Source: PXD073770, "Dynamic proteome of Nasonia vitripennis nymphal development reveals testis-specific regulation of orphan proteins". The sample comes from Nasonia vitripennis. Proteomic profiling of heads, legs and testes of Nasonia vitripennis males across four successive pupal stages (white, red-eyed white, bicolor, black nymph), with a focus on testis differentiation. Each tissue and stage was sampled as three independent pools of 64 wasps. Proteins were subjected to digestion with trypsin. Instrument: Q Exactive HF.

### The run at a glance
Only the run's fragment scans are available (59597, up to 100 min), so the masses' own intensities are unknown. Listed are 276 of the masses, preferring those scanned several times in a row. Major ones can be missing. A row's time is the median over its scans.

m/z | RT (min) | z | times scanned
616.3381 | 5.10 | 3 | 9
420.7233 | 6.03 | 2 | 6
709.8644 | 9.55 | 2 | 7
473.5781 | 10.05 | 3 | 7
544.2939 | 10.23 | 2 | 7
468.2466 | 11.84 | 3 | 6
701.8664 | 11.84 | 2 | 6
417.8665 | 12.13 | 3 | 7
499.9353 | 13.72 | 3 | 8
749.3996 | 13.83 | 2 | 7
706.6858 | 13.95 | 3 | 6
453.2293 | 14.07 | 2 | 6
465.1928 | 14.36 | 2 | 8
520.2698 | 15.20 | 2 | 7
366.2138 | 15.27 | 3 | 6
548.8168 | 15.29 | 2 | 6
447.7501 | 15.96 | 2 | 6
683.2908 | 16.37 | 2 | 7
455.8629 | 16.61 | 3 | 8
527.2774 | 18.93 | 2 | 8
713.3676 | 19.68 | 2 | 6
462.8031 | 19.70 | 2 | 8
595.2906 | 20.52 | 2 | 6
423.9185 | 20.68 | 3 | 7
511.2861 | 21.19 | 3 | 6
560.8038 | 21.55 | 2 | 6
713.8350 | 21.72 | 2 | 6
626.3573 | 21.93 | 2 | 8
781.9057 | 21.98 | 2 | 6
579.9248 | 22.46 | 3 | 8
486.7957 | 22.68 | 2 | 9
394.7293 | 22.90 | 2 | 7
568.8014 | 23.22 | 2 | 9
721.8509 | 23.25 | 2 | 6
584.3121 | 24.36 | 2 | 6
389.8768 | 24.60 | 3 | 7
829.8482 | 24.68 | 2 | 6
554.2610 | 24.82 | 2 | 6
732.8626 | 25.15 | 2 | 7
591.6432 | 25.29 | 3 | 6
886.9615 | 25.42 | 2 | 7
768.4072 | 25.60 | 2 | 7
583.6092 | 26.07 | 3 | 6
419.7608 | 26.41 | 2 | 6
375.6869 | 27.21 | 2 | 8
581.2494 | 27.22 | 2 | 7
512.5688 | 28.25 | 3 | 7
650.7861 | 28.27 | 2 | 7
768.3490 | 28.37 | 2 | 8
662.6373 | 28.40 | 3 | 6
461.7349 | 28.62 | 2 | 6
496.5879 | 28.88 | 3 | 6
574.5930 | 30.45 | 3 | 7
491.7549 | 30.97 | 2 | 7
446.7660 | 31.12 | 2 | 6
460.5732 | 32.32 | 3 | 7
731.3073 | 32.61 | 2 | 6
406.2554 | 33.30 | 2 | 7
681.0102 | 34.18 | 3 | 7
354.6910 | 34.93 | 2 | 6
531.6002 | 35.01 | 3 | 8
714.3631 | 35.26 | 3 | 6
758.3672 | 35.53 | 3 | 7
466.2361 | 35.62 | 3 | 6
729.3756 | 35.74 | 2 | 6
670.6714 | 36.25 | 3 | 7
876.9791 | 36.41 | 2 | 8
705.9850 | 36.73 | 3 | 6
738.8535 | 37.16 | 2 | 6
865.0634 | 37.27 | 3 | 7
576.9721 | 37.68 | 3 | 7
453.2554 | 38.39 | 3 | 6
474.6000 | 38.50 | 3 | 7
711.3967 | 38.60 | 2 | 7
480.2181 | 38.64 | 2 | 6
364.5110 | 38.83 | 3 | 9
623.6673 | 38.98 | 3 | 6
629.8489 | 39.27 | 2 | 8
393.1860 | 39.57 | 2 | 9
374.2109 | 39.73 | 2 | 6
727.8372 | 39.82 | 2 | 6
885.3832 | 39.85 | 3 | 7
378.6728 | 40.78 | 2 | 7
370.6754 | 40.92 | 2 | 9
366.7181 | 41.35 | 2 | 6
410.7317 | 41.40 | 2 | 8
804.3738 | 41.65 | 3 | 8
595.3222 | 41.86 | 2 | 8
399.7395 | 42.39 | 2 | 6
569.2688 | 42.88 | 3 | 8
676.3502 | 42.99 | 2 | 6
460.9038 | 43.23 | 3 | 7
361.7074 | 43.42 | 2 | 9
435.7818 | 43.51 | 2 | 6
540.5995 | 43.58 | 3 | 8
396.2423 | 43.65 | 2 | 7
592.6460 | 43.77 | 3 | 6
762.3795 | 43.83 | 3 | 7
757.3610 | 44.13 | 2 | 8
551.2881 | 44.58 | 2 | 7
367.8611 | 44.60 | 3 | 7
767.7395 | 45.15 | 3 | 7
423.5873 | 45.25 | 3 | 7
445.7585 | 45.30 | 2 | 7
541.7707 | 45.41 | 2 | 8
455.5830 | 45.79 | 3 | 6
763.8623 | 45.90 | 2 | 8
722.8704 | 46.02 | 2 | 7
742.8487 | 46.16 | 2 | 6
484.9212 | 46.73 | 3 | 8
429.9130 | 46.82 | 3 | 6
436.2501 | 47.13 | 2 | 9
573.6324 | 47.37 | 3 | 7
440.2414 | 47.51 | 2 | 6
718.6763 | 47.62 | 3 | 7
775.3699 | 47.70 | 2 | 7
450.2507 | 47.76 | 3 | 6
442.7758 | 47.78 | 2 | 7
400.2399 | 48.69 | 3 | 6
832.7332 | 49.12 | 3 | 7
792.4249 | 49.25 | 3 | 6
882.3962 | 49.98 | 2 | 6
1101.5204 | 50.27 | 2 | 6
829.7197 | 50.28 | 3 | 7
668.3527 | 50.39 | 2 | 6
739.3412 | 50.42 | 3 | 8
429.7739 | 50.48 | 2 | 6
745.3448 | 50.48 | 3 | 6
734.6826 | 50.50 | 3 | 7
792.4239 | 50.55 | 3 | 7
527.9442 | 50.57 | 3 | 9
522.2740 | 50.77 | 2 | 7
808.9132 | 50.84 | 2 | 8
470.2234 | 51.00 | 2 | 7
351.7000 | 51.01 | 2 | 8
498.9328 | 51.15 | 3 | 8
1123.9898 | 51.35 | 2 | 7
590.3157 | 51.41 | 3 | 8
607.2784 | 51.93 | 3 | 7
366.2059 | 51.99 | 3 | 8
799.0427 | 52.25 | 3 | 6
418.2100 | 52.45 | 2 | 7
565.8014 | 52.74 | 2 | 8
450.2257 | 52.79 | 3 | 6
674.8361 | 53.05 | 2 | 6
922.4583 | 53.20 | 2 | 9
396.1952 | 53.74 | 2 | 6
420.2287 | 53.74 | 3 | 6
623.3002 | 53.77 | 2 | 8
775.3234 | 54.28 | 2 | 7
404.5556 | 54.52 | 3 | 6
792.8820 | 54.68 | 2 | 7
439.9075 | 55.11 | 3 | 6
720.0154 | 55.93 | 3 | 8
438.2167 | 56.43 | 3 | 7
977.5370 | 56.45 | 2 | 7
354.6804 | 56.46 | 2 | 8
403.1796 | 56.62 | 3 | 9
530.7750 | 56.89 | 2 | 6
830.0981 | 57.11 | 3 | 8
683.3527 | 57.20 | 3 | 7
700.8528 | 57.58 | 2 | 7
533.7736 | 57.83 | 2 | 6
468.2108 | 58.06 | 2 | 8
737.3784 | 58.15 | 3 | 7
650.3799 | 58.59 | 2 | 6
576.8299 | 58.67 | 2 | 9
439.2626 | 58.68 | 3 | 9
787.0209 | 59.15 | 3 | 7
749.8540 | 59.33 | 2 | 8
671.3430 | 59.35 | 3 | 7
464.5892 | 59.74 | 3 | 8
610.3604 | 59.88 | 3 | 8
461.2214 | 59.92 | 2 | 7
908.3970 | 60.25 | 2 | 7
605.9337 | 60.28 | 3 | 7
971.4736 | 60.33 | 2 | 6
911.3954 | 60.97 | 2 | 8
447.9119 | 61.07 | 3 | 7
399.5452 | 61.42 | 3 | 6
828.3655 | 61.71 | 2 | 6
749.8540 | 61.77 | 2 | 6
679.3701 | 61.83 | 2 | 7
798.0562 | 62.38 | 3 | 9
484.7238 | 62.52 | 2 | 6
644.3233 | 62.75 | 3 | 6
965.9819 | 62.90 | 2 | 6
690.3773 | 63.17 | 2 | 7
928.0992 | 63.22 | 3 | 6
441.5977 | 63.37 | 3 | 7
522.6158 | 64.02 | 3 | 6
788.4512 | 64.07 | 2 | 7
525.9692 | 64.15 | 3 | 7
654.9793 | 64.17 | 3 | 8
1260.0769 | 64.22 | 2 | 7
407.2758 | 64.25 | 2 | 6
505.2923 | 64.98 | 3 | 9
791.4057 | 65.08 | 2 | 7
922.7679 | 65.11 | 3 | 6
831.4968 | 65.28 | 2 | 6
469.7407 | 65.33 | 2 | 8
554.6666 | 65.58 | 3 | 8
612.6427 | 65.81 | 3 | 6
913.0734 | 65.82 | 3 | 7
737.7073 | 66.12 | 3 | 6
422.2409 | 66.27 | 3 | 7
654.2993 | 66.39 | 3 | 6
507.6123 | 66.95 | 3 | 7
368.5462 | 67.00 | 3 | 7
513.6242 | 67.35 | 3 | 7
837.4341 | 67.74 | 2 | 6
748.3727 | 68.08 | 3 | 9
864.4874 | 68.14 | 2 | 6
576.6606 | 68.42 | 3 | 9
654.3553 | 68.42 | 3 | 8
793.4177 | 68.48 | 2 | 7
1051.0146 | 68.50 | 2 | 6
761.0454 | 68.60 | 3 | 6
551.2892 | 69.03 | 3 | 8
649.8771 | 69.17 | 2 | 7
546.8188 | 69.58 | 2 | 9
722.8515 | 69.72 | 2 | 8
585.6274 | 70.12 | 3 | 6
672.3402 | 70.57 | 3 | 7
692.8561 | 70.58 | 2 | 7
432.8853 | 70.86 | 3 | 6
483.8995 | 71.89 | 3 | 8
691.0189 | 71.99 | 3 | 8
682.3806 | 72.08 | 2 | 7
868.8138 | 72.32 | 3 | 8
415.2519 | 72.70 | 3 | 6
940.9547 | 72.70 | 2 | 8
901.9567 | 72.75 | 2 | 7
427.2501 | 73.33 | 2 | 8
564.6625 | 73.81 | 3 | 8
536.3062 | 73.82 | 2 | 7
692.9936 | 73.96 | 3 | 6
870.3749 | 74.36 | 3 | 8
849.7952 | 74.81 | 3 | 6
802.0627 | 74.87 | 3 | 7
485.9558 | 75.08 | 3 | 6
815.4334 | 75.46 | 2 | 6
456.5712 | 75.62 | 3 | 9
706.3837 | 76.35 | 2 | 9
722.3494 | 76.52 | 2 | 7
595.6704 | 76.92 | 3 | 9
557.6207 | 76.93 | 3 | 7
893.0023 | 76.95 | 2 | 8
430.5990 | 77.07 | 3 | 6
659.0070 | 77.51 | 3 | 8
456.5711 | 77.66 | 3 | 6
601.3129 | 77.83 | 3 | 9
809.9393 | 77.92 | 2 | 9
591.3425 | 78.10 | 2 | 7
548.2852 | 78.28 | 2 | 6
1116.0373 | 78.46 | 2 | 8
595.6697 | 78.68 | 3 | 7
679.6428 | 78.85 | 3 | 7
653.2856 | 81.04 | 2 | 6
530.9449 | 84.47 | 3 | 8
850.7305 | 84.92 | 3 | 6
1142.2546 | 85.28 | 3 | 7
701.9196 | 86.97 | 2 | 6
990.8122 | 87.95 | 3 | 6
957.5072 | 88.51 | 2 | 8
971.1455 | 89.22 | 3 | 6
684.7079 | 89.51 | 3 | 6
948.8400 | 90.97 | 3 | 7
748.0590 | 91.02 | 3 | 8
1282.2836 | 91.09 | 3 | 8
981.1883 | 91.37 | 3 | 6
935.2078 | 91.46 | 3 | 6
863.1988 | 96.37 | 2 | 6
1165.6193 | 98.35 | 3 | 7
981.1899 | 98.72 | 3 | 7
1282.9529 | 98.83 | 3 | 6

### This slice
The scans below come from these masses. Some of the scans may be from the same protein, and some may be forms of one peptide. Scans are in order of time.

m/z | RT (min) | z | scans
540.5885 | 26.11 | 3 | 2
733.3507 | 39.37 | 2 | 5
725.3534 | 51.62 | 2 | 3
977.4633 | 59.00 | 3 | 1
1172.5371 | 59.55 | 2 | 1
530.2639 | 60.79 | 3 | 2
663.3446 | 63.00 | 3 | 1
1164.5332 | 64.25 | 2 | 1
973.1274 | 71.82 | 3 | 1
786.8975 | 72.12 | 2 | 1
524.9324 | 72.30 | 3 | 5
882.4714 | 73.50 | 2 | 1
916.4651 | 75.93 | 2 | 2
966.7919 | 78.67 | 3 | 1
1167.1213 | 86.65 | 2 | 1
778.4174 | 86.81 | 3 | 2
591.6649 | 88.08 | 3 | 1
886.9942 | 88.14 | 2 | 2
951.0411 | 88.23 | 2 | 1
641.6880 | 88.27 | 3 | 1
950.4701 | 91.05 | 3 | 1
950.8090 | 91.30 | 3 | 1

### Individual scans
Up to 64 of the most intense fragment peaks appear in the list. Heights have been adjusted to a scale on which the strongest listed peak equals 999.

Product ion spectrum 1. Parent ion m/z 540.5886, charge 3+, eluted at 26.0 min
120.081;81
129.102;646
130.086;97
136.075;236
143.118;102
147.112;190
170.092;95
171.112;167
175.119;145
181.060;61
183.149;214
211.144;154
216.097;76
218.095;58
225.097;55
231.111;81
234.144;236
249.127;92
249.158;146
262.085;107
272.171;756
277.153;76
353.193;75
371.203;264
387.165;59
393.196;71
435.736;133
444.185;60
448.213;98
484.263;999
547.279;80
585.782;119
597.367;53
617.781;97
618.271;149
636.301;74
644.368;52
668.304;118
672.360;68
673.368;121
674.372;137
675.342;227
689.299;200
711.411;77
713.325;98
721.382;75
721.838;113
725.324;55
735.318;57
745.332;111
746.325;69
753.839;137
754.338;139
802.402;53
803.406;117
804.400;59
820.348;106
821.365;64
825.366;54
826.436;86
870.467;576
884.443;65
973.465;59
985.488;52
Marked peaks: y_1+ 147.112, y_2+ 234.144, y_3+ 371.203, y_5+ 597.367, y_6+ 711.411, y_7+ 826.436, y_8+ 973.465, y_11++ 617.781, y_12++ 668.304, y_13++ 725.324, y_14++ 753.839, b_2+ 171.112, y_1-H2O+ 129.102, y_1-NH3+ 130.086, y_3-H2O+ 353.193, y_11-CH4SO++ 585.782, y_12-CH4SO++ 636.301, y_14-CH4SO++ 721.838, a_2+ 143.118, internal TGG 216.097, internal GGM(ox) 262.085, y_14++ 13C 754.338
Call: IGNTGGM(ox)M(ox)DNILHSK (prob. 99%)
Source protein: ATP-citrate synthase (100119651, A0A7M7H182)

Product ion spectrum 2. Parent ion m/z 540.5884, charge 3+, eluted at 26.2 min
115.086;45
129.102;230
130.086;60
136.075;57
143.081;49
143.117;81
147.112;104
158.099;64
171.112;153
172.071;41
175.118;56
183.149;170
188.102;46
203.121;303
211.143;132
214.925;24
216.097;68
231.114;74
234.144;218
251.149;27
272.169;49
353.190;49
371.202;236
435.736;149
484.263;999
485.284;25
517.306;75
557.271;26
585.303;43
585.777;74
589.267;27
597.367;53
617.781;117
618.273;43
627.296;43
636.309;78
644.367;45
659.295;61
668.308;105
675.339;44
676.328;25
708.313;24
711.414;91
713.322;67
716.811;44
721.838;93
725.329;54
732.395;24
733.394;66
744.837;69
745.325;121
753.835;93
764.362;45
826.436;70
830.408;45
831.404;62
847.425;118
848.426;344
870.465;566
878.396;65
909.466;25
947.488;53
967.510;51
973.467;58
The same precursor as scan 1 and at about the same time. The peaks in common include that scan's y_5+, y_6+, y_7+, y_8+, y_11++, y_12++, y_13++ and y_14++.
Marked peaks: y_1+ 147.112, y_2+ 234.144, y_3+ 371.202, y_5+ 597.367, y_6+ 711.414, y_7+ 826.436, y_8+ 973.467, y_10++ 589.267, y_11++ 617.781, y_12++ 668.308, y_13++ 725.329, y_14++ 753.835, b_2+ 171.112, y_1-H2O+ 129.102, y_1-NH3+ 130.086, y_3-H2O+ 353.190, y_10-CH4SO++ 557.271, y_11-CH4SO++ 585.777, y_12-H2O++ 659.295, y_13-NH3++ 716.811, y_14-CH4SO++ 721.838, y_14-H2O++ 744.837, y_14-NH3++ 745.325, a_2+ 143.117, internal TGG 216.097
Call: IGNTGGM(ox)M(ox)DNILHSK (prob. 99%)
Source protein: ATP-citrate synthase (100119651, A0A7M7H182)

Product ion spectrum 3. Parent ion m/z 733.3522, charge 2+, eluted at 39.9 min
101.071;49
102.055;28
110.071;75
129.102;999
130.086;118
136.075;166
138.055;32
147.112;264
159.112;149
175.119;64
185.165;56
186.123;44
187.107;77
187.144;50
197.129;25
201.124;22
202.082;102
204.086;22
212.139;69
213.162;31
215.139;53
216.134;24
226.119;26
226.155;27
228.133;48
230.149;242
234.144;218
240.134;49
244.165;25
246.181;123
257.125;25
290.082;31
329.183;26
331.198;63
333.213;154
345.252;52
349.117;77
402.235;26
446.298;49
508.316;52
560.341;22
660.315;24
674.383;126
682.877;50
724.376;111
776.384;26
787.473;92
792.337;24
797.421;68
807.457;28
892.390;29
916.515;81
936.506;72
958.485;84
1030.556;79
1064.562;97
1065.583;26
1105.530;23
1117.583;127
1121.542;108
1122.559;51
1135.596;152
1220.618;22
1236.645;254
Marked peaks: y_1+ 147.112, y_2+ 234.144, y_3+ 333.213, y_4+ 446.298, y_5+ 560.341, y_6+ 674.383, y_7+ 787.473, y_8+ 916.515, y_9+ 1030.556, y_10+ 1117.583, b_3+ 202.082, b_4+ 349.117, y_1-H2O+ 129.102, y_1-NH3+ 130.086, y_2-H2O+ 216.134, E immonium 102.055
Call: SGGM(ox)SNELNNIVSK (prob. 99%)
Source protein: ATP-citrate synthase (100119651, A0A7M7H182)
Probably co-isolated: TKTAQEDLAYVVK [z=2] - b_2+ 230.149, y_2+ 246.181, b_3+ 331.198, y_3+ 345.252, b_4+ 402.235, y_4+ 508.316, y_7+ 807.457, y_8+ 936.506, b_9+ 958.485, y_9+ 1064.562, b_10+ 1121.542, y_10+ 1135.596, b_11+ 1220.618, y_11+ 1236.645

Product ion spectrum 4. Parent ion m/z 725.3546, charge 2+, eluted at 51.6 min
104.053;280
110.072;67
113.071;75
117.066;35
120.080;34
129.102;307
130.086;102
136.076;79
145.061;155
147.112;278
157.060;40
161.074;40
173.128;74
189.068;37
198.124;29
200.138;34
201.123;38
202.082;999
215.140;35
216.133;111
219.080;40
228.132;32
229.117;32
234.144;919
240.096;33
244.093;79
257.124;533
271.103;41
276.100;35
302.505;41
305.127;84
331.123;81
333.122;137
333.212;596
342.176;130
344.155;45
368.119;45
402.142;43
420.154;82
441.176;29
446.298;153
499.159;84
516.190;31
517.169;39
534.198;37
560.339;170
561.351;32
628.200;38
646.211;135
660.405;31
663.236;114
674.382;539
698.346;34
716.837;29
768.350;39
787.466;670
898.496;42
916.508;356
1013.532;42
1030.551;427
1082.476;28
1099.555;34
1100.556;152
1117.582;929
Compared with scan 3, this peptide measures about 16.00 Da lighter. The peaks in common include that scan's y_3+, y_4+, y_5+, y_6+, y_7+, y_8+, y_9+ and y_10+. Shifted by that mass: scan 3's b_4+ to 333.122.
Marked peaks: y_1+ 147.112, y_2+ 234.144, y_3+ 333.212, y_4+ 446.298, y_5+ 560.339, y_6+ 674.382, y_7+ 787.466, y_8+ 916.508, y_9+ 1030.551, y_10+ 1117.582, b_2+ 145.061, b_3+ 202.082, b_4+ 333.122, b_5+ 420.154, b_6+ 534.198, b_7+ 663.236, y_1-H2O+ 129.102, y_1-NH3+ 130.086, y_2-H2O+ 216.133, y_8-H2O+ 898.496, y_9-NH3+ 1013.532, y_10-NH3+ 1100.556, b_5-H2O+ 402.142, b_6-H2O+ 516.190, b_6-NH3+ 517.169, b_7-NH3+ 646.211, a_2+ 117.066, a_4+ 305.127, precursor-NH3++ 716.837, internal GM-CO 161.074, internal GM 189.068, internal LN-CO 200.138, internal MS 219.080, internal LN 228.132, internal NE 244.093, internal GMS 276.100, internal SNE 331.123, internal LNN 342.176, M immonium 104.053
Call: SGGMSNELNNIVSK (prob. 99%)
Source protein: ATP-citrate synthase (100119651, A0A7M7H182)

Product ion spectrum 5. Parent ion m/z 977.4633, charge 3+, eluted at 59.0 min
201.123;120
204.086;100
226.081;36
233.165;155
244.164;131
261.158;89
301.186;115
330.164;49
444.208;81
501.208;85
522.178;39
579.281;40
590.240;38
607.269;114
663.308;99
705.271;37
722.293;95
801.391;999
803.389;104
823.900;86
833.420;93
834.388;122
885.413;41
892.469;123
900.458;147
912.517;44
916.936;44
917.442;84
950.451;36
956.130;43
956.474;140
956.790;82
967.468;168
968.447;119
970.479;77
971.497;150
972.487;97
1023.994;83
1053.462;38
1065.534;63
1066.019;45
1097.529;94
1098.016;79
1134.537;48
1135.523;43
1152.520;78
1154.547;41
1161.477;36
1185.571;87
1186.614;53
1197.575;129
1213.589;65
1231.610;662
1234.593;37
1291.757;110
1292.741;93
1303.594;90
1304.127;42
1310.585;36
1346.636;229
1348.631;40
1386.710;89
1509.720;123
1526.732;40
Marked peaks: y_7+ 833.420, y_8+ 970.479, y_11+ 1185.571, y_15+ 1509.720, y_16++ 823.900, y_19++ 967.468, y_20++ 1023.994, y_21++ 1097.529, y_23++ 1197.575, b_2+ 261.158, b_17++ 916.936, b_23++ 1213.589, b_21-NH3++ 1098.016, a_2+ 233.165, precursor-CH4SO+++ 956.130, b_17++ 13C 917.442
Call: FLEM(ox)SLM(ox)LTADHGPAVSGAHNTIVC(cam)AR (prob. 90%)
Source protein: ATP-citrate synthase (100119651, A0A7M7H182)

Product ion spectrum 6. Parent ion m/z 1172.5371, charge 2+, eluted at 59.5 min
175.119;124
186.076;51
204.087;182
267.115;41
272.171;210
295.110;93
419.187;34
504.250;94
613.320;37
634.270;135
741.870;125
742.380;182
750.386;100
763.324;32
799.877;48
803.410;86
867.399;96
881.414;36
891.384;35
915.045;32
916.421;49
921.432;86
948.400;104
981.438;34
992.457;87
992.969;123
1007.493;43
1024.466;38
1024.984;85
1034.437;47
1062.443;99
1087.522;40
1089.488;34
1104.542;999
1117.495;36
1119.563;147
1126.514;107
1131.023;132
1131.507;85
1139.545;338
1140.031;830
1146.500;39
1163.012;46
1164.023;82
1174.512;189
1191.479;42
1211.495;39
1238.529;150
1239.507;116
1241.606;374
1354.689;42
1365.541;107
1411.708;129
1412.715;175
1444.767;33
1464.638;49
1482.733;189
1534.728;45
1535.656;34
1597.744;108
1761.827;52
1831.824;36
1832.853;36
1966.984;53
Marked peaks: y_1+ 175.119, y_4+ 504.250, y_6+ 750.386, y_8+ 1007.493, y_9+ 1104.542, y_10+ 1241.606, y_11+ 1354.689, y_12+ 1411.708, y_13+ 1482.733, y_13++ 741.870, y_14+ 1597.744, y_18++ 1024.466, b_2+ 295.110, b_11+ 1238.529, y_9-NH3+ 1087.522, y_19-NH3++ 1089.488, b_11-CH4SO+ 1174.512, a_2+ 267.115, precursor-NH3++ 1163.012, y_12+ 13C 1412.715
Call: M(ox)FSEAYDAGLHPQEFVNNTR as its M+2 isotope (prob. 99%)
Source protein: ATP-citrate synthase (100119651, A0A7M7H182)

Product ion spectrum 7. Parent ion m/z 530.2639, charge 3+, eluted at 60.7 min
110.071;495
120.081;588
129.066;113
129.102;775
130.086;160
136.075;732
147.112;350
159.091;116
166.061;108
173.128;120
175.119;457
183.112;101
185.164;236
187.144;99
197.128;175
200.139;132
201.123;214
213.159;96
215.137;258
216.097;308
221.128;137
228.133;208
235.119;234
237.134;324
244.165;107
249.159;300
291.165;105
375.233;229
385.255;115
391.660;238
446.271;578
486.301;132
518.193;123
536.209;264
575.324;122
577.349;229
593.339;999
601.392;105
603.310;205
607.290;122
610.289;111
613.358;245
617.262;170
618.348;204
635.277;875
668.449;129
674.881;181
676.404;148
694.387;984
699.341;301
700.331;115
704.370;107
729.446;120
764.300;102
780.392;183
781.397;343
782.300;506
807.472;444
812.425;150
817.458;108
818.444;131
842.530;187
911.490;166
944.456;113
Marked peaks: y_1+ 175.119, y_3+ 375.233, y_4+ 446.271, y_5+ 593.339, y_6+ 694.387, y_7+ 807.472, b_2+ 235.119, b_5+ 536.209, b_6+ 635.277, b_7++ 391.660, y_5-H2O+ 575.324, b_5-H2O+ 518.193, b_6-H2O+ 617.262, b_7-H2O+ 764.300, internal SL-CO 173.128, internal SL-H2O 183.112, internal IT-CO 187.144, internal IT-H2O 197.128, internal SL 201.123, internal IT 215.137, H immonium 110.071, F immonium 120.081
Call: HPDADVM(ox)ITFASLR (prob. 99%)
Source protein: ATP-citrate synthase (100119651, A0A7M7H182)

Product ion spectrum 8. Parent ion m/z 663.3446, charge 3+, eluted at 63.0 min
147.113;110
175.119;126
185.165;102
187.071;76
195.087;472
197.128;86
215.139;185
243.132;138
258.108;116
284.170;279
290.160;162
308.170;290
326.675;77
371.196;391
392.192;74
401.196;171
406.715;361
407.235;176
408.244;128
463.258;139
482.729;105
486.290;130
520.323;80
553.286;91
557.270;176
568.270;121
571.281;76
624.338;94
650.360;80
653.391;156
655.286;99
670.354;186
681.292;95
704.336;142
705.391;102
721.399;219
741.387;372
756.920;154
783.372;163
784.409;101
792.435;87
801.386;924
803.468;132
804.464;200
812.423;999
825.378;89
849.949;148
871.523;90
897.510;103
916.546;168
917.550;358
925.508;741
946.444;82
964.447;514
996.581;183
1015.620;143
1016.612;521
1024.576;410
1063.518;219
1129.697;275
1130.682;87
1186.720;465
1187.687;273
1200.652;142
Marked peaks: y_1+ 147.113, y_2+ 284.170, y_5+ 557.270, y_6+ 704.336, y_7+ 801.386, y_7++ 401.196, y_8+ 964.447, y_8++ 482.729, y_9+ 1063.518, b_5+ 571.281, b_6+ 670.354, b_7+ 741.387, b_7++ 371.196, b_8+ 812.423, b_8++ 406.715, b_9+ 925.508, b_9++ 463.258, b_10+ 1024.576, y_7-H2O+ 783.372, y_7-H2O++ 392.192, y_8-H2O+ 946.444, b_6-H2O++ 326.675, a_9+ 897.510, a_10+ 996.581, internal PFTGDH 655.286
Call: RTEPSVAALVYPFTGDHK (prob. 99%)
Source protein: ATP-citrate synthase (100119651, A0A7M7H182)

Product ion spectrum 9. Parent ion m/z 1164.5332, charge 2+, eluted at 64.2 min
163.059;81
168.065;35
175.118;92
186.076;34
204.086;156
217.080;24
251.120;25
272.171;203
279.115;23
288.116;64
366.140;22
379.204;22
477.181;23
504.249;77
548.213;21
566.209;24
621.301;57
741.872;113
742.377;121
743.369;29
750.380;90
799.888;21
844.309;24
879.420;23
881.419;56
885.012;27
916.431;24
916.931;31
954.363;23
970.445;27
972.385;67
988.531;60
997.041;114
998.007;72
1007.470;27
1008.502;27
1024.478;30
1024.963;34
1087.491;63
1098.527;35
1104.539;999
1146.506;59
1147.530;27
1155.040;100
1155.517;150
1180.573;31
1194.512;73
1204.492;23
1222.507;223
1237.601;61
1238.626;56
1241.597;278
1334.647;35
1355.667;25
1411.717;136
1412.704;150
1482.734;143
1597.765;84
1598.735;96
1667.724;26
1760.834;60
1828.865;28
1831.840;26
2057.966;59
Marked peaks: y_1+ 175.118, y_4+ 504.249, y_6+ 750.380, y_7+ 879.420, y_8+ 1007.470, y_9+ 1104.539, y_10+ 1241.597, y_10++ 621.301, y_12+ 1411.717, y_13+ 1482.734, y_13++ 741.872, y_14+ 1597.765, y_15+ 1760.834, y_16+ 1831.840, y_16++ 916.431, y_18++ 1024.478, b_2+ 279.115, b_3+ 366.140, b_7+ 844.309, b_9+ 972.385, b_11+ 1222.507, y_9-NH3+ 1087.491, b_4-H2O+ 477.181, b_5-H2O+ 548.213, b_9-H2O+ 954.363, b_11-H2O+ 1204.492, a_2+ 251.120, a_11+ 1194.512, precursor-NH3++ 1155.040, internal SE 217.080, internal SEA 288.116, internal AGLH 379.204, y_13++ 13C 742.377, y_16++ 13C 916.931
Call: MFSEAYDAGLHPQEFVNNTR as its M+2 isotope (prob. 99%)
Source protein: ATP-citrate synthase (100119651, A0A7M7H182)

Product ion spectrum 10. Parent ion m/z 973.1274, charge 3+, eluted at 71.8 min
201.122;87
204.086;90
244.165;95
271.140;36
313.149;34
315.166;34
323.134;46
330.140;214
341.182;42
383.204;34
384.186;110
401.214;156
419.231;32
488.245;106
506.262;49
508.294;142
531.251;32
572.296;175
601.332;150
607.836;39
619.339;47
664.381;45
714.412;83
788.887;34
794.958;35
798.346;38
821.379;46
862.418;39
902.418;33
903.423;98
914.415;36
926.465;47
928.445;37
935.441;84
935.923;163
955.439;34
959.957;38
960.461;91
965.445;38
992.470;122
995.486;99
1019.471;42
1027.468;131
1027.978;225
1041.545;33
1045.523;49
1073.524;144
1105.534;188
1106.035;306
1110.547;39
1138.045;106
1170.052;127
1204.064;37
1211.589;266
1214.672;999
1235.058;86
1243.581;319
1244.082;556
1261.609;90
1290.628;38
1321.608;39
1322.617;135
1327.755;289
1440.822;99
Marked peaks: y_4+ 572.296, y_7+ 965.445, y_11+ 1321.608, y_18++ 1027.468, y_20++ 1105.534, y_21++ 1170.052, y_22++ 1243.581, b_4+ 330.140, b_11+ 1045.523, y_18-CH4SO++ 995.486, y_20-CH4SO++ 1073.524, y_21-CH4SO++ 1138.045, y_22-CH4SO++ 1211.589, y_22-NH3++ 1235.058, b_16-NH3++ 788.887, y_18++ 13C 1027.978, y_20++ 13C 1106.035, y_22++ 13C 1244.082, y_11+ 13C 1322.617
Call: ASNGVFEGVAIGGDRYPGTTFMDHIM(ox)R as its M+3 isotope (prob. 85%)
Source protein: ATP-citrate synthase (100119651, A0A7M7H182)

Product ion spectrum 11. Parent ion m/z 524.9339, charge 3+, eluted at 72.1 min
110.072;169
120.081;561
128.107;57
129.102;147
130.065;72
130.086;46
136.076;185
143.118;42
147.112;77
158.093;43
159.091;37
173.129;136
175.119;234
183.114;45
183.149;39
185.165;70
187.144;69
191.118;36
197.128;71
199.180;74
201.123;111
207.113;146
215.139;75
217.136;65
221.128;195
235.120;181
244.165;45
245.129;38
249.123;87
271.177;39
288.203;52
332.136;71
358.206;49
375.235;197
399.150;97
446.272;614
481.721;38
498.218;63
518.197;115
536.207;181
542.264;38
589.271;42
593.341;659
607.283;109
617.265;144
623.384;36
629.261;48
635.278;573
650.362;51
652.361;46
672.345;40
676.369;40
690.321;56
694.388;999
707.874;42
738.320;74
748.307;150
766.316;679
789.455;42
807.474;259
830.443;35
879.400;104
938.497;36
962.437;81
Against scan 7, this peptide measures about 15.99 Da lighter. The peaks in common include scan 7's b_5+, b_6+, y_1+, y_3+, y_4+, y_5+, y_6+ and y_7+.
Marked peaks: y_1+ 175.119, y_2+ 288.203, y_3+ 375.235, y_4+ 446.272, y_5+ 593.341, y_6+ 694.388, y_7+ 807.474, b_2+ 235.120, b_5+ 536.207, b_6+ 635.278, b_7+ 766.316, b_8+ 879.400, y_1-NH3+ 158.093, y_2-NH3+ 271.177, y_3-NH3+ 358.206, y_7-H2O+ 789.455, b_3-H2O+ 332.136, b_5-H2O+ 518.197, b_6-H2O+ 617.265, b_7-H2O+ 748.307, b_9-H2O+ 962.437, b_9-H2O++ 481.721, a_6+ 607.283, a_7+ 738.320, internal SL-CO 173.129, internal SL-H2O 183.114, internal IT-CO 187.144, internal IT-H2O 197.128, internal SL 201.123, internal IT 215.139, internal MI-CO 217.136, internal TF-CO 221.128, internal MI 245.129, internal TF 249.123, internal PDAD 399.150, internal PDADV 498.218, internal PDADVM 629.261, H immonium 110.072, F immonium 120.081
Call: HPDADVMITFASLR (prob. 99%)
Source protein: ATP-citrate synthase (100119651, A0A7M7H182)

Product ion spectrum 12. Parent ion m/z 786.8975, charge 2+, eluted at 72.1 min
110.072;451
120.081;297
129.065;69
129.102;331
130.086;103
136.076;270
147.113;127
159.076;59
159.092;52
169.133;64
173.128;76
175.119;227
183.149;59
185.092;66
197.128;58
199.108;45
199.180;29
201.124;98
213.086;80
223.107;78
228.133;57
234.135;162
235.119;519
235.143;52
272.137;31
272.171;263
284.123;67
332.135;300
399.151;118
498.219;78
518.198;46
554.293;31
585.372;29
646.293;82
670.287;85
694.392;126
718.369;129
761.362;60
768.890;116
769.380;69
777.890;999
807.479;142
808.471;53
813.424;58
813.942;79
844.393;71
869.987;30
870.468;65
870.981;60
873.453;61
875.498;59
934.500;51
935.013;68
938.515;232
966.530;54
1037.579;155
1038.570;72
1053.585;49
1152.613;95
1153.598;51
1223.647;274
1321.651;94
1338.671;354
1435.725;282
Same neutral mass as scan 11, at another charge and at about the same time. Shared peaks include scan 11's b_2+, y_1+, y_6+ and y_7+.
Marked peaks: y_1+ 175.119, y_6+ 694.392, y_7+ 807.479, y_8+ 938.515, y_9+ 1037.579, y_10+ 1152.613, y_11+ 1223.647, y_12+ 1338.671, y_13+ 1435.725, y_13++ 718.369, b_2+ 235.119, y_12-NH3+ 1321.651, b_3-H2O+ 332.135, b_5-H2O+ 518.198, precursor-H2O++ 777.890, internal AS 159.076, internal SL-CO 173.128, internal PD-CO 185.092, internal SL 201.124, internal PD 213.086, internal PDA 284.123, internal PDAD 399.151, internal PDADV 498.219, H immonium 110.072, F immonium 120.081
Call: HPDADVMITFASLR (prob. 99%)
Source protein: ATP-citrate synthase (100119651, A0A7M7H182)

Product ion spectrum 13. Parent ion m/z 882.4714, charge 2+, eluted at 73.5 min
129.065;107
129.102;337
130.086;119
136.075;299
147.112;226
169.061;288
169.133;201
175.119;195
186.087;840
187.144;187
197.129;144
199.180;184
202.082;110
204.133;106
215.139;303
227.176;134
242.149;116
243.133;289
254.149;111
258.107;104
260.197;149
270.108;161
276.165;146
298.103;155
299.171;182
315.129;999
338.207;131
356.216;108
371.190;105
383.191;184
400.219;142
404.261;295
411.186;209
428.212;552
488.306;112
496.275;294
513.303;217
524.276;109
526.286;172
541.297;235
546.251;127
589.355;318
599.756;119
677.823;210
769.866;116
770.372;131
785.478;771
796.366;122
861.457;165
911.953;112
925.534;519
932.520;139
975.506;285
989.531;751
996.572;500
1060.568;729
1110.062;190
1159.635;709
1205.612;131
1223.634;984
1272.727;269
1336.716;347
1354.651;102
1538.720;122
Marked peaks: y_1+ 147.112, y_2+ 260.197, y_4+ 488.306, y_5+ 589.355, y_7+ 785.478, y_9+ 989.531, y_10+ 1060.568, y_11+ 1223.634, y_12+ 1336.716, b_2+ 186.087, b_3+ 315.129, b_4+ 428.212, b_5+ 541.297, y_1-H2O+ 129.102, y_1-NH3+ 130.086, y_9-CH4SO+ 925.534, y_10-CH4SO+ 996.572, y_11-CH4SO+ 1159.635, y_11-H2O+ 1205.612, b_2-NH3+ 169.061, b_3-NH3+ 298.103, b_4-NH3+ 411.186, b_5-NH3+ 524.276, a_4+ 400.219, a_5+ 513.303, internal AG 129.065, internal PV-CO 169.133, internal PV 197.129, internal LL-CO 199.180, internal EL-CO 215.139, internal LL 227.176, internal EL 243.133, internal QE 258.107, internal ELL-H2O 338.207, internal ELL 356.216, internal QEL 371.190, internal PVTEV 526.286, Y immonium 136.075
Call: GQELLYAGM(ox)PVTEVLK (prob. 90%)
Source protein: ATP-citrate synthase (100119651, A0A7M7H182)

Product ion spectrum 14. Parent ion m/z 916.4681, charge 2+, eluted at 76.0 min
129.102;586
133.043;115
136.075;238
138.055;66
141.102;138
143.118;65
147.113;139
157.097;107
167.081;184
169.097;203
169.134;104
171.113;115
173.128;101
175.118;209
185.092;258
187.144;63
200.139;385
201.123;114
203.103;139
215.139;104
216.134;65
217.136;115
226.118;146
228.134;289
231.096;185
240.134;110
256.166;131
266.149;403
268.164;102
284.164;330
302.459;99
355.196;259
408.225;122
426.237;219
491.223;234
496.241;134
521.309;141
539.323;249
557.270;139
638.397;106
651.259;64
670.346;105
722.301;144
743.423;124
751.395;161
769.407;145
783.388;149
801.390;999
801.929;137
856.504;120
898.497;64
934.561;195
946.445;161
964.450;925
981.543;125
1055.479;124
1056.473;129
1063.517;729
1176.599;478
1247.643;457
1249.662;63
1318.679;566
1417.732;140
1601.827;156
Relative to scan 8, this peptide measures about 156.09 Da lighter. The peaks in common include scan 8's y_1+, y_5+, y_7+, y_8+ and y_9+. Shifted by that mass: that scan's b_9+ to 769.407 (b_8+ here).
Marked peaks: y_1+ 147.113, y_5+ 557.270, y_7+ 801.390, y_8+ 964.450, y_9+ 1063.517, y_10+ 1176.599, y_11+ 1247.643, y_12+ 1318.679, y_13+ 1417.732, y_15+ 1601.827, b_2+ 231.096, b_8+ 769.407, y_1-H2O+ 129.102, y_7-H2O+ 783.388, y_8-H2O+ 946.445, b_5-H2O+ 496.241, b_8-H2O+ 751.395, a_2+ 203.103, internal VA-CO 143.118, internal PS-CO 157.097, internal PS-H2O 167.081, internal VA 171.113, internal PS 185.092, internal AAL 256.166, internal PSVA 355.196, internal PSVAA 426.237, Y immonium 136.075
Call: TEPSVAALVYPFTGDHK (prob. 99%)
Source protein: ATP-citrate synthase (100119651, A0A7M7H182)

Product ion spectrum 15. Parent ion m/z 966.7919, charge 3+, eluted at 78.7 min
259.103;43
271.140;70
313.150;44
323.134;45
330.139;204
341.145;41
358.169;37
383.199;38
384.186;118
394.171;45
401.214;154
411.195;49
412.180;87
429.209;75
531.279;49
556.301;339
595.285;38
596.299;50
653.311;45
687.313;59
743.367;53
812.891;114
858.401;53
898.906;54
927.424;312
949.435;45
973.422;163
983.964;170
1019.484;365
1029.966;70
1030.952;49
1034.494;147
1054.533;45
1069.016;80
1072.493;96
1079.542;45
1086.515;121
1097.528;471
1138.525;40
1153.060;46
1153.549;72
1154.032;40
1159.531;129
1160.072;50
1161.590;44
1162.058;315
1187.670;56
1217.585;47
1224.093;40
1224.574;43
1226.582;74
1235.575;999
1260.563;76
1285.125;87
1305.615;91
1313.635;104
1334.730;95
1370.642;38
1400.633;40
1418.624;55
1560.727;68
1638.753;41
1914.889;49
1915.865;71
Marked peaks: y_4+ 556.301, y_7+ 949.435, y_11+ 1305.615, y_11++ 653.311, y_13++ 812.891, y_15++ 898.906, y_16++ 927.424, y_17++ 983.964, y_18++ 1019.484, y_19++ 1069.016, y_20++ 1097.528, y_21++ 1162.058, y_22++ 1235.575, y_23++ 1285.125, y_24++ 1313.635, y_25++ 1370.642, b_4+ 330.139, b_5+ 429.209, y_21-H2O++ 1153.060, y_21-NH3++ 1153.549, y_22-H2O++ 1226.582, b_5-H2O+ 411.195, b_5-NH3+ 412.180, b_7-H2O+ 687.313, a_5+ 401.214, internal SNG 259.103, internal NGV 271.140, internal SNGV 358.169
Call: ASNGVFEGVAIGGDRYPGTTFMDHIMR (prob. 99%)
Source protein: ATP-citrate synthase (100119651, A0A7M7H182)

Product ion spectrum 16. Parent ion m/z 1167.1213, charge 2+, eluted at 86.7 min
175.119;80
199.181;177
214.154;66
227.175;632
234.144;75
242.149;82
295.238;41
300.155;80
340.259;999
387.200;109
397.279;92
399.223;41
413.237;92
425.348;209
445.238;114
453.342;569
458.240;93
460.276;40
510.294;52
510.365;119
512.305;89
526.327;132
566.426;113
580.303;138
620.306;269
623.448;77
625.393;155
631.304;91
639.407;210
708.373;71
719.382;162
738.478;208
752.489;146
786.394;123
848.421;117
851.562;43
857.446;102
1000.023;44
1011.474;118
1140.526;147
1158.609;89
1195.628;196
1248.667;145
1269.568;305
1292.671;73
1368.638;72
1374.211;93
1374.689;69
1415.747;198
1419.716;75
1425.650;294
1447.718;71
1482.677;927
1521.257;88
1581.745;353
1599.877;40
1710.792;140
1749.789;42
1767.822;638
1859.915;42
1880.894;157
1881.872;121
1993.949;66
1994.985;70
Marked peaks: y_4+ 460.276, y_5+ 620.306, y_6+ 719.382, y_7+ 848.421, y_8+ 1011.474, y_9+ 1140.526, y_10+ 1269.568, y_11+ 1368.638, y_12+ 1425.650, y_13+ 1482.677, y_14+ 1581.745, y_15+ 1710.792, y_16+ 1767.822, y_17+ 1880.894, y_18+ 1993.949, b_2+ 227.175, b_3+ 340.259, b_4+ 453.342, b_5+ 566.426, b_6+ 623.448, b_7+ 752.489, b_8+ 851.562, y_16-H2O+ 1749.789, a_2+ 199.181, a_4+ 425.348, precursor-NH3++ 1158.609, internal LGE 300.155, internal ILLG 397.279, internal LGEV 399.223, internal LLGE 413.237
Call: LIILLGEVGGVEEYEVC(cam)EALK (prob. 99%)
Source protein: ATP-citrate synthase (100119651, A0A7M7H182)

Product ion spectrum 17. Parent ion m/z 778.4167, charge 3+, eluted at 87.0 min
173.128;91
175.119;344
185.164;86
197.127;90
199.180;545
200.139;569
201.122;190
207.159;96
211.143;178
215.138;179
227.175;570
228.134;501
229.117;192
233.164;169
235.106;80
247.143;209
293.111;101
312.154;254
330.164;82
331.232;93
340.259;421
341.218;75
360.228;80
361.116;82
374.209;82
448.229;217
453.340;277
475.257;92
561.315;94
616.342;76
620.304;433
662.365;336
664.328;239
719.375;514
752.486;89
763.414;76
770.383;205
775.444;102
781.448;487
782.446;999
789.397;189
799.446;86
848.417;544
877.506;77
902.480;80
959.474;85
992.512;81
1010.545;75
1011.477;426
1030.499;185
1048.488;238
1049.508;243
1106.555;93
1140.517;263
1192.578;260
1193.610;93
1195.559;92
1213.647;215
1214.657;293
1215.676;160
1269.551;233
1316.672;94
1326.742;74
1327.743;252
Same neutral mass as scan 16, in a different charge state and at about the same time. Shared peaks include scan 16's b_4+, b_7+, y_5+, y_6+, y_7+, y_8+, y_9+ and y_10+.
Marked peaks: y_3+ 331.232, y_5+ 620.304, y_6+ 719.375, y_7+ 848.417, y_8+ 1011.477, y_9+ 1140.517, y_10+ 1269.551, b_2+ 227.175, b_3+ 340.259, b_4+ 453.340, b_7+ 752.486, a_2+ 199.180, internal C(cam)EA 361.116
Call: LIILLGEVGGVEEYEVC(cam)EALK (prob. 99%)
Source protein: ATP-citrate synthase (100119651, A0A7M7H182)

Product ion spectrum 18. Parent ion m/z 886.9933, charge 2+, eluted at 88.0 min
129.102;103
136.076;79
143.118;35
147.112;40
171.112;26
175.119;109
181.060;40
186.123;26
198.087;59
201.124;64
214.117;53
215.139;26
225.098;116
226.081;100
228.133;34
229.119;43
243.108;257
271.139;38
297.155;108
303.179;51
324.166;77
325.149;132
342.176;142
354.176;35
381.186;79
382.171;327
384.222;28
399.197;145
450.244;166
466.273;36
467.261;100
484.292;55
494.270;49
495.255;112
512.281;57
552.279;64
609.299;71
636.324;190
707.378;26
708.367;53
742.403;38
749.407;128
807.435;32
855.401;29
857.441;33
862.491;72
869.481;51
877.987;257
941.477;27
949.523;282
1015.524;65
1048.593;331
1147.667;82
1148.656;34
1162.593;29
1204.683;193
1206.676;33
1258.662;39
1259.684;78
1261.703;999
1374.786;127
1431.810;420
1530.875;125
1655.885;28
Marked peaks: y_1+ 175.119, y_2+ 303.179, y_3+ 450.244, y_4+ 636.324, y_5+ 749.407, y_6+ 862.491, y_7+ 949.523, y_8+ 1048.593, y_9+ 1147.667, y_10+ 1204.683, y_11+ 1261.703, y_12+ 1374.786, y_13+ 1431.810, y_14+ 1530.875, b_2+ 243.108, b_3+ 342.176, b_4+ 399.197, b_5+ 512.281, b_2-H2O+ 225.098, b_2-NH3+ 226.081, b_3-H2O+ 324.166, b_3-NH3+ 325.149, b_4-H2O+ 381.186, b_4-NH3+ 382.171, b_5-H2O+ 494.270, b_5-NH3+ 495.255, b_6-NH3+ 552.279, b_7-NH3+ 609.299, b_8-H2O+ 707.378, b_8-NH3+ 708.367, b_9-NH3+ 807.435, precursor-H2O++ 877.987, internal GI-CO 143.118, internal GI 171.112, internal NV-CO 186.123, internal SL 201.124, internal NV 214.117, internal GIG 228.133, internal NVG 271.139, internal NVGI 384.222
Call: QNVGIGGVVSLLWFQR (prob. 99%)
Source protein: ATP-citrate synthase (100119651, A0A7M7H182)

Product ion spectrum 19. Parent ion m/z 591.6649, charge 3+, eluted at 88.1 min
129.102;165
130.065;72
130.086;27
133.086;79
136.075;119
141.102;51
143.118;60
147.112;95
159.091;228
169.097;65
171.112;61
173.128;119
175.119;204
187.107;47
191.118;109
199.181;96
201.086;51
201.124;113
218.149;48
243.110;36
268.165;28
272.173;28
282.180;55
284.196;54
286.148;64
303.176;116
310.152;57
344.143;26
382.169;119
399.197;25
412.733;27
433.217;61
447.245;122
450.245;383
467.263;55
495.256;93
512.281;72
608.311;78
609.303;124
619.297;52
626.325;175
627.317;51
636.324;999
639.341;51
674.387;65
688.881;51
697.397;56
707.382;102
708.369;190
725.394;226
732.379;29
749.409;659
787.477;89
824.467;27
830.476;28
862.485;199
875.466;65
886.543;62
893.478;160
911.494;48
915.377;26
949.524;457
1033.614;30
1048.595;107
Same neutral mass as scan 18, at another charge and at about the same time. Shared peaks include that scan's y_1+, y_2+, y_3+, y_4+, y_5+, y_6+, y_7+ and y_8+.
Marked peaks: y_1+ 175.119, y_2+ 303.176, y_3+ 450.245, y_4+ 636.324, y_5+ 749.409, y_6+ 862.485, y_7+ 949.524, y_8+ 1048.595, b_2+ 243.110, b_4+ 399.197, b_5+ 512.281, b_7+ 626.325, b_8+ 725.394, b_9+ 824.467, b_10+ 911.494, y_2-NH3+ 286.148, y_3-NH3+ 433.217, y_4-NH3+ 619.297, y_4-NH3++ 310.152, y_5-NH3+ 732.379, b_4-NH3+ 382.169, b_5-NH3+ 495.256, b_7-H2O+ 608.311, b_7-NH3+ 609.303, b_8-H2O+ 707.382, b_8-NH3+ 708.369, b_10-H2O+ 893.478, a_8+ 697.397, internal GI-CO 143.118, internal VS-H2O 169.097, internal GI 171.112, internal SL-CO 173.128, internal VS 187.107, internal SL 201.124, W immonium 159.091
Call: QNVGIGGVVSLLWFQR (prob. 99%)
Source protein: ATP-citrate synthase (100119651, A0A7M7H182)

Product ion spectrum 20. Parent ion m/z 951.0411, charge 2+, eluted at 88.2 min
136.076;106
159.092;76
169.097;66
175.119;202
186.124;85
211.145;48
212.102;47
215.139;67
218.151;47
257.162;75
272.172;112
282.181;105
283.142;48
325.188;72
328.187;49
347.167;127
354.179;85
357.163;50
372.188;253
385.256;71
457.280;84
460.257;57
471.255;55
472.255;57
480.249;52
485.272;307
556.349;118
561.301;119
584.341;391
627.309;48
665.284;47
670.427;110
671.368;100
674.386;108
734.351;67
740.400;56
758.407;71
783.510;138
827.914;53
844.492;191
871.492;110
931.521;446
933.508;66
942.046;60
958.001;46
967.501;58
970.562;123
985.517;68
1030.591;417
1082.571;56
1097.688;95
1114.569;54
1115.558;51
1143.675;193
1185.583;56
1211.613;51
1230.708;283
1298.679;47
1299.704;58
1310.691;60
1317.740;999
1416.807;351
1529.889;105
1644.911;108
Marked peaks: y_1+ 175.119, y_3+ 347.167, y_4+ 460.257, y_5+ 561.301, y_6+ 674.386, y_8+ 844.492, y_9+ 931.521, y_10+ 1030.591, y_11+ 1143.675, y_12+ 1230.708, y_13+ 1317.740, y_14+ 1416.807, y_15+ 1529.889, y_16+ 1644.911, b_3+ 257.162, b_4+ 372.188, b_5+ 485.272, b_6+ 584.341, b_7+ 671.368, b_8+ 758.407, b_9+ 871.492, b_10+ 970.562, b_4-H2O+ 354.179, b_8-H2O+ 740.400, a_5+ 457.280, a_6+ 556.349, precursor-H2O++ 942.046, internal GK 186.124, internal LT 215.139, internal DLV 328.187
Call: AGKDLVSSLVSGLLTIGDR (prob. 99%)
Source protein: ATP-citrate synthase (100119651, A0A7M7H182)

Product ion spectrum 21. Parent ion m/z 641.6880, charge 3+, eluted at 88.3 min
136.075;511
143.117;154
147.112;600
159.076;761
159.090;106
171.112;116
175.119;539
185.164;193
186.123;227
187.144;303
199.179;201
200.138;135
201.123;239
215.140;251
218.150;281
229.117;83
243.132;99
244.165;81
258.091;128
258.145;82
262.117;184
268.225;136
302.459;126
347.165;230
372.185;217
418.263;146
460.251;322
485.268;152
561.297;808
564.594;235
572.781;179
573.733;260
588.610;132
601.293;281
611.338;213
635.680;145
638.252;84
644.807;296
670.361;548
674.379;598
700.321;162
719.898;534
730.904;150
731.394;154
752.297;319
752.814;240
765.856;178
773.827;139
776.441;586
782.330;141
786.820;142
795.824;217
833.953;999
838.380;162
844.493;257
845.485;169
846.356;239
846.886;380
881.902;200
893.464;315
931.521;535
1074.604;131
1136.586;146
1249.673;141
Marked peaks: -
Call: no peptide assigned

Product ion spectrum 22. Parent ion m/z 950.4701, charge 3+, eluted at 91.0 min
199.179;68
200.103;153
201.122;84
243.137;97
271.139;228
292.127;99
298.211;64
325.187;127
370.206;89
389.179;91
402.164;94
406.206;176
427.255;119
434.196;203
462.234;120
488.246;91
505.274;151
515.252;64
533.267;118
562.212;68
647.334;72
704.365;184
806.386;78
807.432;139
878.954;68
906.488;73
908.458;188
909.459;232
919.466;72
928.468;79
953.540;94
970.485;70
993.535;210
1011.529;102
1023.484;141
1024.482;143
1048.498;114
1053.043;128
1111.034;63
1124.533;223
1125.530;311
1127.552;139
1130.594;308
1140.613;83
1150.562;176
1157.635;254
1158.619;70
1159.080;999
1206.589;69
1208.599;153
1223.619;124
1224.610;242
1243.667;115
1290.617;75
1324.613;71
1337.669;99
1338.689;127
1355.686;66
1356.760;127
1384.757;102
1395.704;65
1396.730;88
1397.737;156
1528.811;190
Marked peaks: y_6+ 807.432, y_7+ 906.488, y_8+ 993.535, y_9+ 1130.594, y_10+ 1243.667, y_11+ 1356.760, y_13+ 1528.811, y_18++ 1053.043, y_20++ 1159.080, y_21++ 1208.599, b_3+ 200.103, b_4+ 271.139, b_5+ 434.196, b_6+ 533.267, y_20-NH3++ 1150.562, b_6-H2O+ 515.252, a_5+ 406.206, a_6+ 505.274, internal GAY 292.127, internal PDSFD 562.212
Call: AAGAYVPDSFDNLGDLIHSVYEQLVR (prob. 90%)
Source protein: ATP-citrate synthase (100119651, A0A7M7H182)

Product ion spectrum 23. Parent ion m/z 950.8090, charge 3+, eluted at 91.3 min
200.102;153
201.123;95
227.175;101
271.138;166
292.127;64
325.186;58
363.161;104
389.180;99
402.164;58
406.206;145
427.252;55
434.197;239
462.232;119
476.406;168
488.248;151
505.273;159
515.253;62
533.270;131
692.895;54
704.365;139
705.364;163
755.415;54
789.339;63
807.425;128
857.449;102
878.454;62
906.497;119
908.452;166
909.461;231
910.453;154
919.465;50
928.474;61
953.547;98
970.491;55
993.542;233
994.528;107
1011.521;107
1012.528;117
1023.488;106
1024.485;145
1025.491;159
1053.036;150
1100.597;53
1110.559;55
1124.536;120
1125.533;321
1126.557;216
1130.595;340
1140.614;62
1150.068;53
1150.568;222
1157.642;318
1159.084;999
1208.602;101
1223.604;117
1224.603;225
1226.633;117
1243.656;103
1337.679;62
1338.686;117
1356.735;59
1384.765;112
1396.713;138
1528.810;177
Marked peaks: y_6+ 807.425, y_7+ 906.497, y_8+ 993.542, y_9+ 1130.595, y_10+ 1243.656, y_13+ 1528.810, y_18++ 1053.036, y_19++ 1110.559, y_20++ 1159.084, y_21++ 1208.602, b_3+ 200.102, b_4+ 271.138, b_5+ 434.197, b_6+ 533.270, y_10-NH3+ 1226.633, y_20-H2O++ 1150.068, y_20-NH3++ 1150.568, b_6-H2O+ 515.253, a_5+ 406.206, a_6+ 505.273, internal GAY 292.127
Call: AAGAYVPDSFDNLGDLIHSVYEQLVR as its M+1 isotope (prob. 90%)
Source protein: ATP-citrate synthase (100119651, A0A7M7H182)

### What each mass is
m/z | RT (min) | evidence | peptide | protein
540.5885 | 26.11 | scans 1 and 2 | IGNTGGM(ox)M(ox)DNILHSK | ATP-citrate synthase (A0A7M7H182)
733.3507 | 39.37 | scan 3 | SGGM(ox)SNELNNIVSK | ATP-citrate synthase (A0A7M7H182)
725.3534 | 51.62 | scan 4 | SGGMSNELNNIVSK | ATP-citrate synthase (A0A7M7H182)
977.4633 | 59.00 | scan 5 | FLEM(ox)SLM(ox)LTADHGPAVSGAHNTIVC(cam)AR | ATP-citrate synthase (A0A7M7H182)
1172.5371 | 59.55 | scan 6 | M(ox)FSEAYDAGLHPQEFVNNTR as its M+2 isotope | ATP-citrate synthase (A0A7M7H182)
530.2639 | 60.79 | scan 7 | HPDADVM(ox)ITFASLR | ATP-citrate synthase (A0A7M7H182)
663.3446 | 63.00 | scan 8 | RTEPSVAALVYPFTGDHK | ATP-citrate synthase (A0A7M7H182)
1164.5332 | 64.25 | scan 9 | MFSEAYDAGLHPQEFVNNTR as its M+2 isotope | ATP-citrate synthase (A0A7M7H182)
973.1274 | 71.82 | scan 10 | ASNGVFEGVAIGGDRYPGTTFMDHIM(ox)R as its M+3 isotope | ATP-citrate synthase (A0A7M7H182)
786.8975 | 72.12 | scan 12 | HPDADVMITFASLR | ATP-citrate synthase (A0A7M7H182)
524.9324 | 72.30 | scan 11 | HPDADVMITFASLR | ATP-citrate synthase (A0A7M7H182)
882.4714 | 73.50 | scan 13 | GQELLYAGM(ox)PVTEVLK | ATP-citrate synthase (A0A7M7H182)
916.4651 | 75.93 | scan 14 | TEPSVAALVYPFTGDHK | ATP-citrate synthase (A0A7M7H182)
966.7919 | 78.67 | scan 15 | ASNGVFEGVAIGGDRYPGTTFMDHIMR | ATP-citrate synthase (A0A7M7H182)
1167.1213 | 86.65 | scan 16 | LIILLGEVGGVEEYEVC(cam)EALK | ATP-citrate synthase (A0A7M7H182)
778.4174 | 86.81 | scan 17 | LIILLGEVGGVEEYEVC(cam)EALK | ATP-citrate synthase (A0A7M7H182)
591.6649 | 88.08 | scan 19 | QNVGIGGVVSLLWFQR | ATP-citrate synthase (A0A7M7H182)
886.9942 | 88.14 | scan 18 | QNVGIGGVVSLLWFQR | ATP-citrate synthase (A0A7M7H182)
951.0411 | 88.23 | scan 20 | AGKDLVSSLVSGLLTIGDR | ATP-citrate synthase (A0A7M7H182)
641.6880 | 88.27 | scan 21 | unassigned | -
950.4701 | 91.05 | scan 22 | AAGAYVPDSFDNLGDLIHSVYEQLVR | ATP-citrate synthase (A0A7M7H182)
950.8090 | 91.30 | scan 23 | AAGAYVPDSFDNLGDLIHSVYEQLVR as its M+1 isotope | ATP-citrate synthase (A0A7M7H182)

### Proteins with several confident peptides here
- Scans 1, 2, 3, 4, 5, 6, 7, 8, 9, 10, 11, 12, 13, 14, 15, 16, 17, 18, 19, 20, 22 and 23: 13 peptides of ATP-citrate synthase (100119651, A0A7M7H182). These scans cover residues 508-525, 550-563, 623-637, 650-690, 699-719, 768-793, 836-867, 876-921 and 932-951 of its 1087 residues.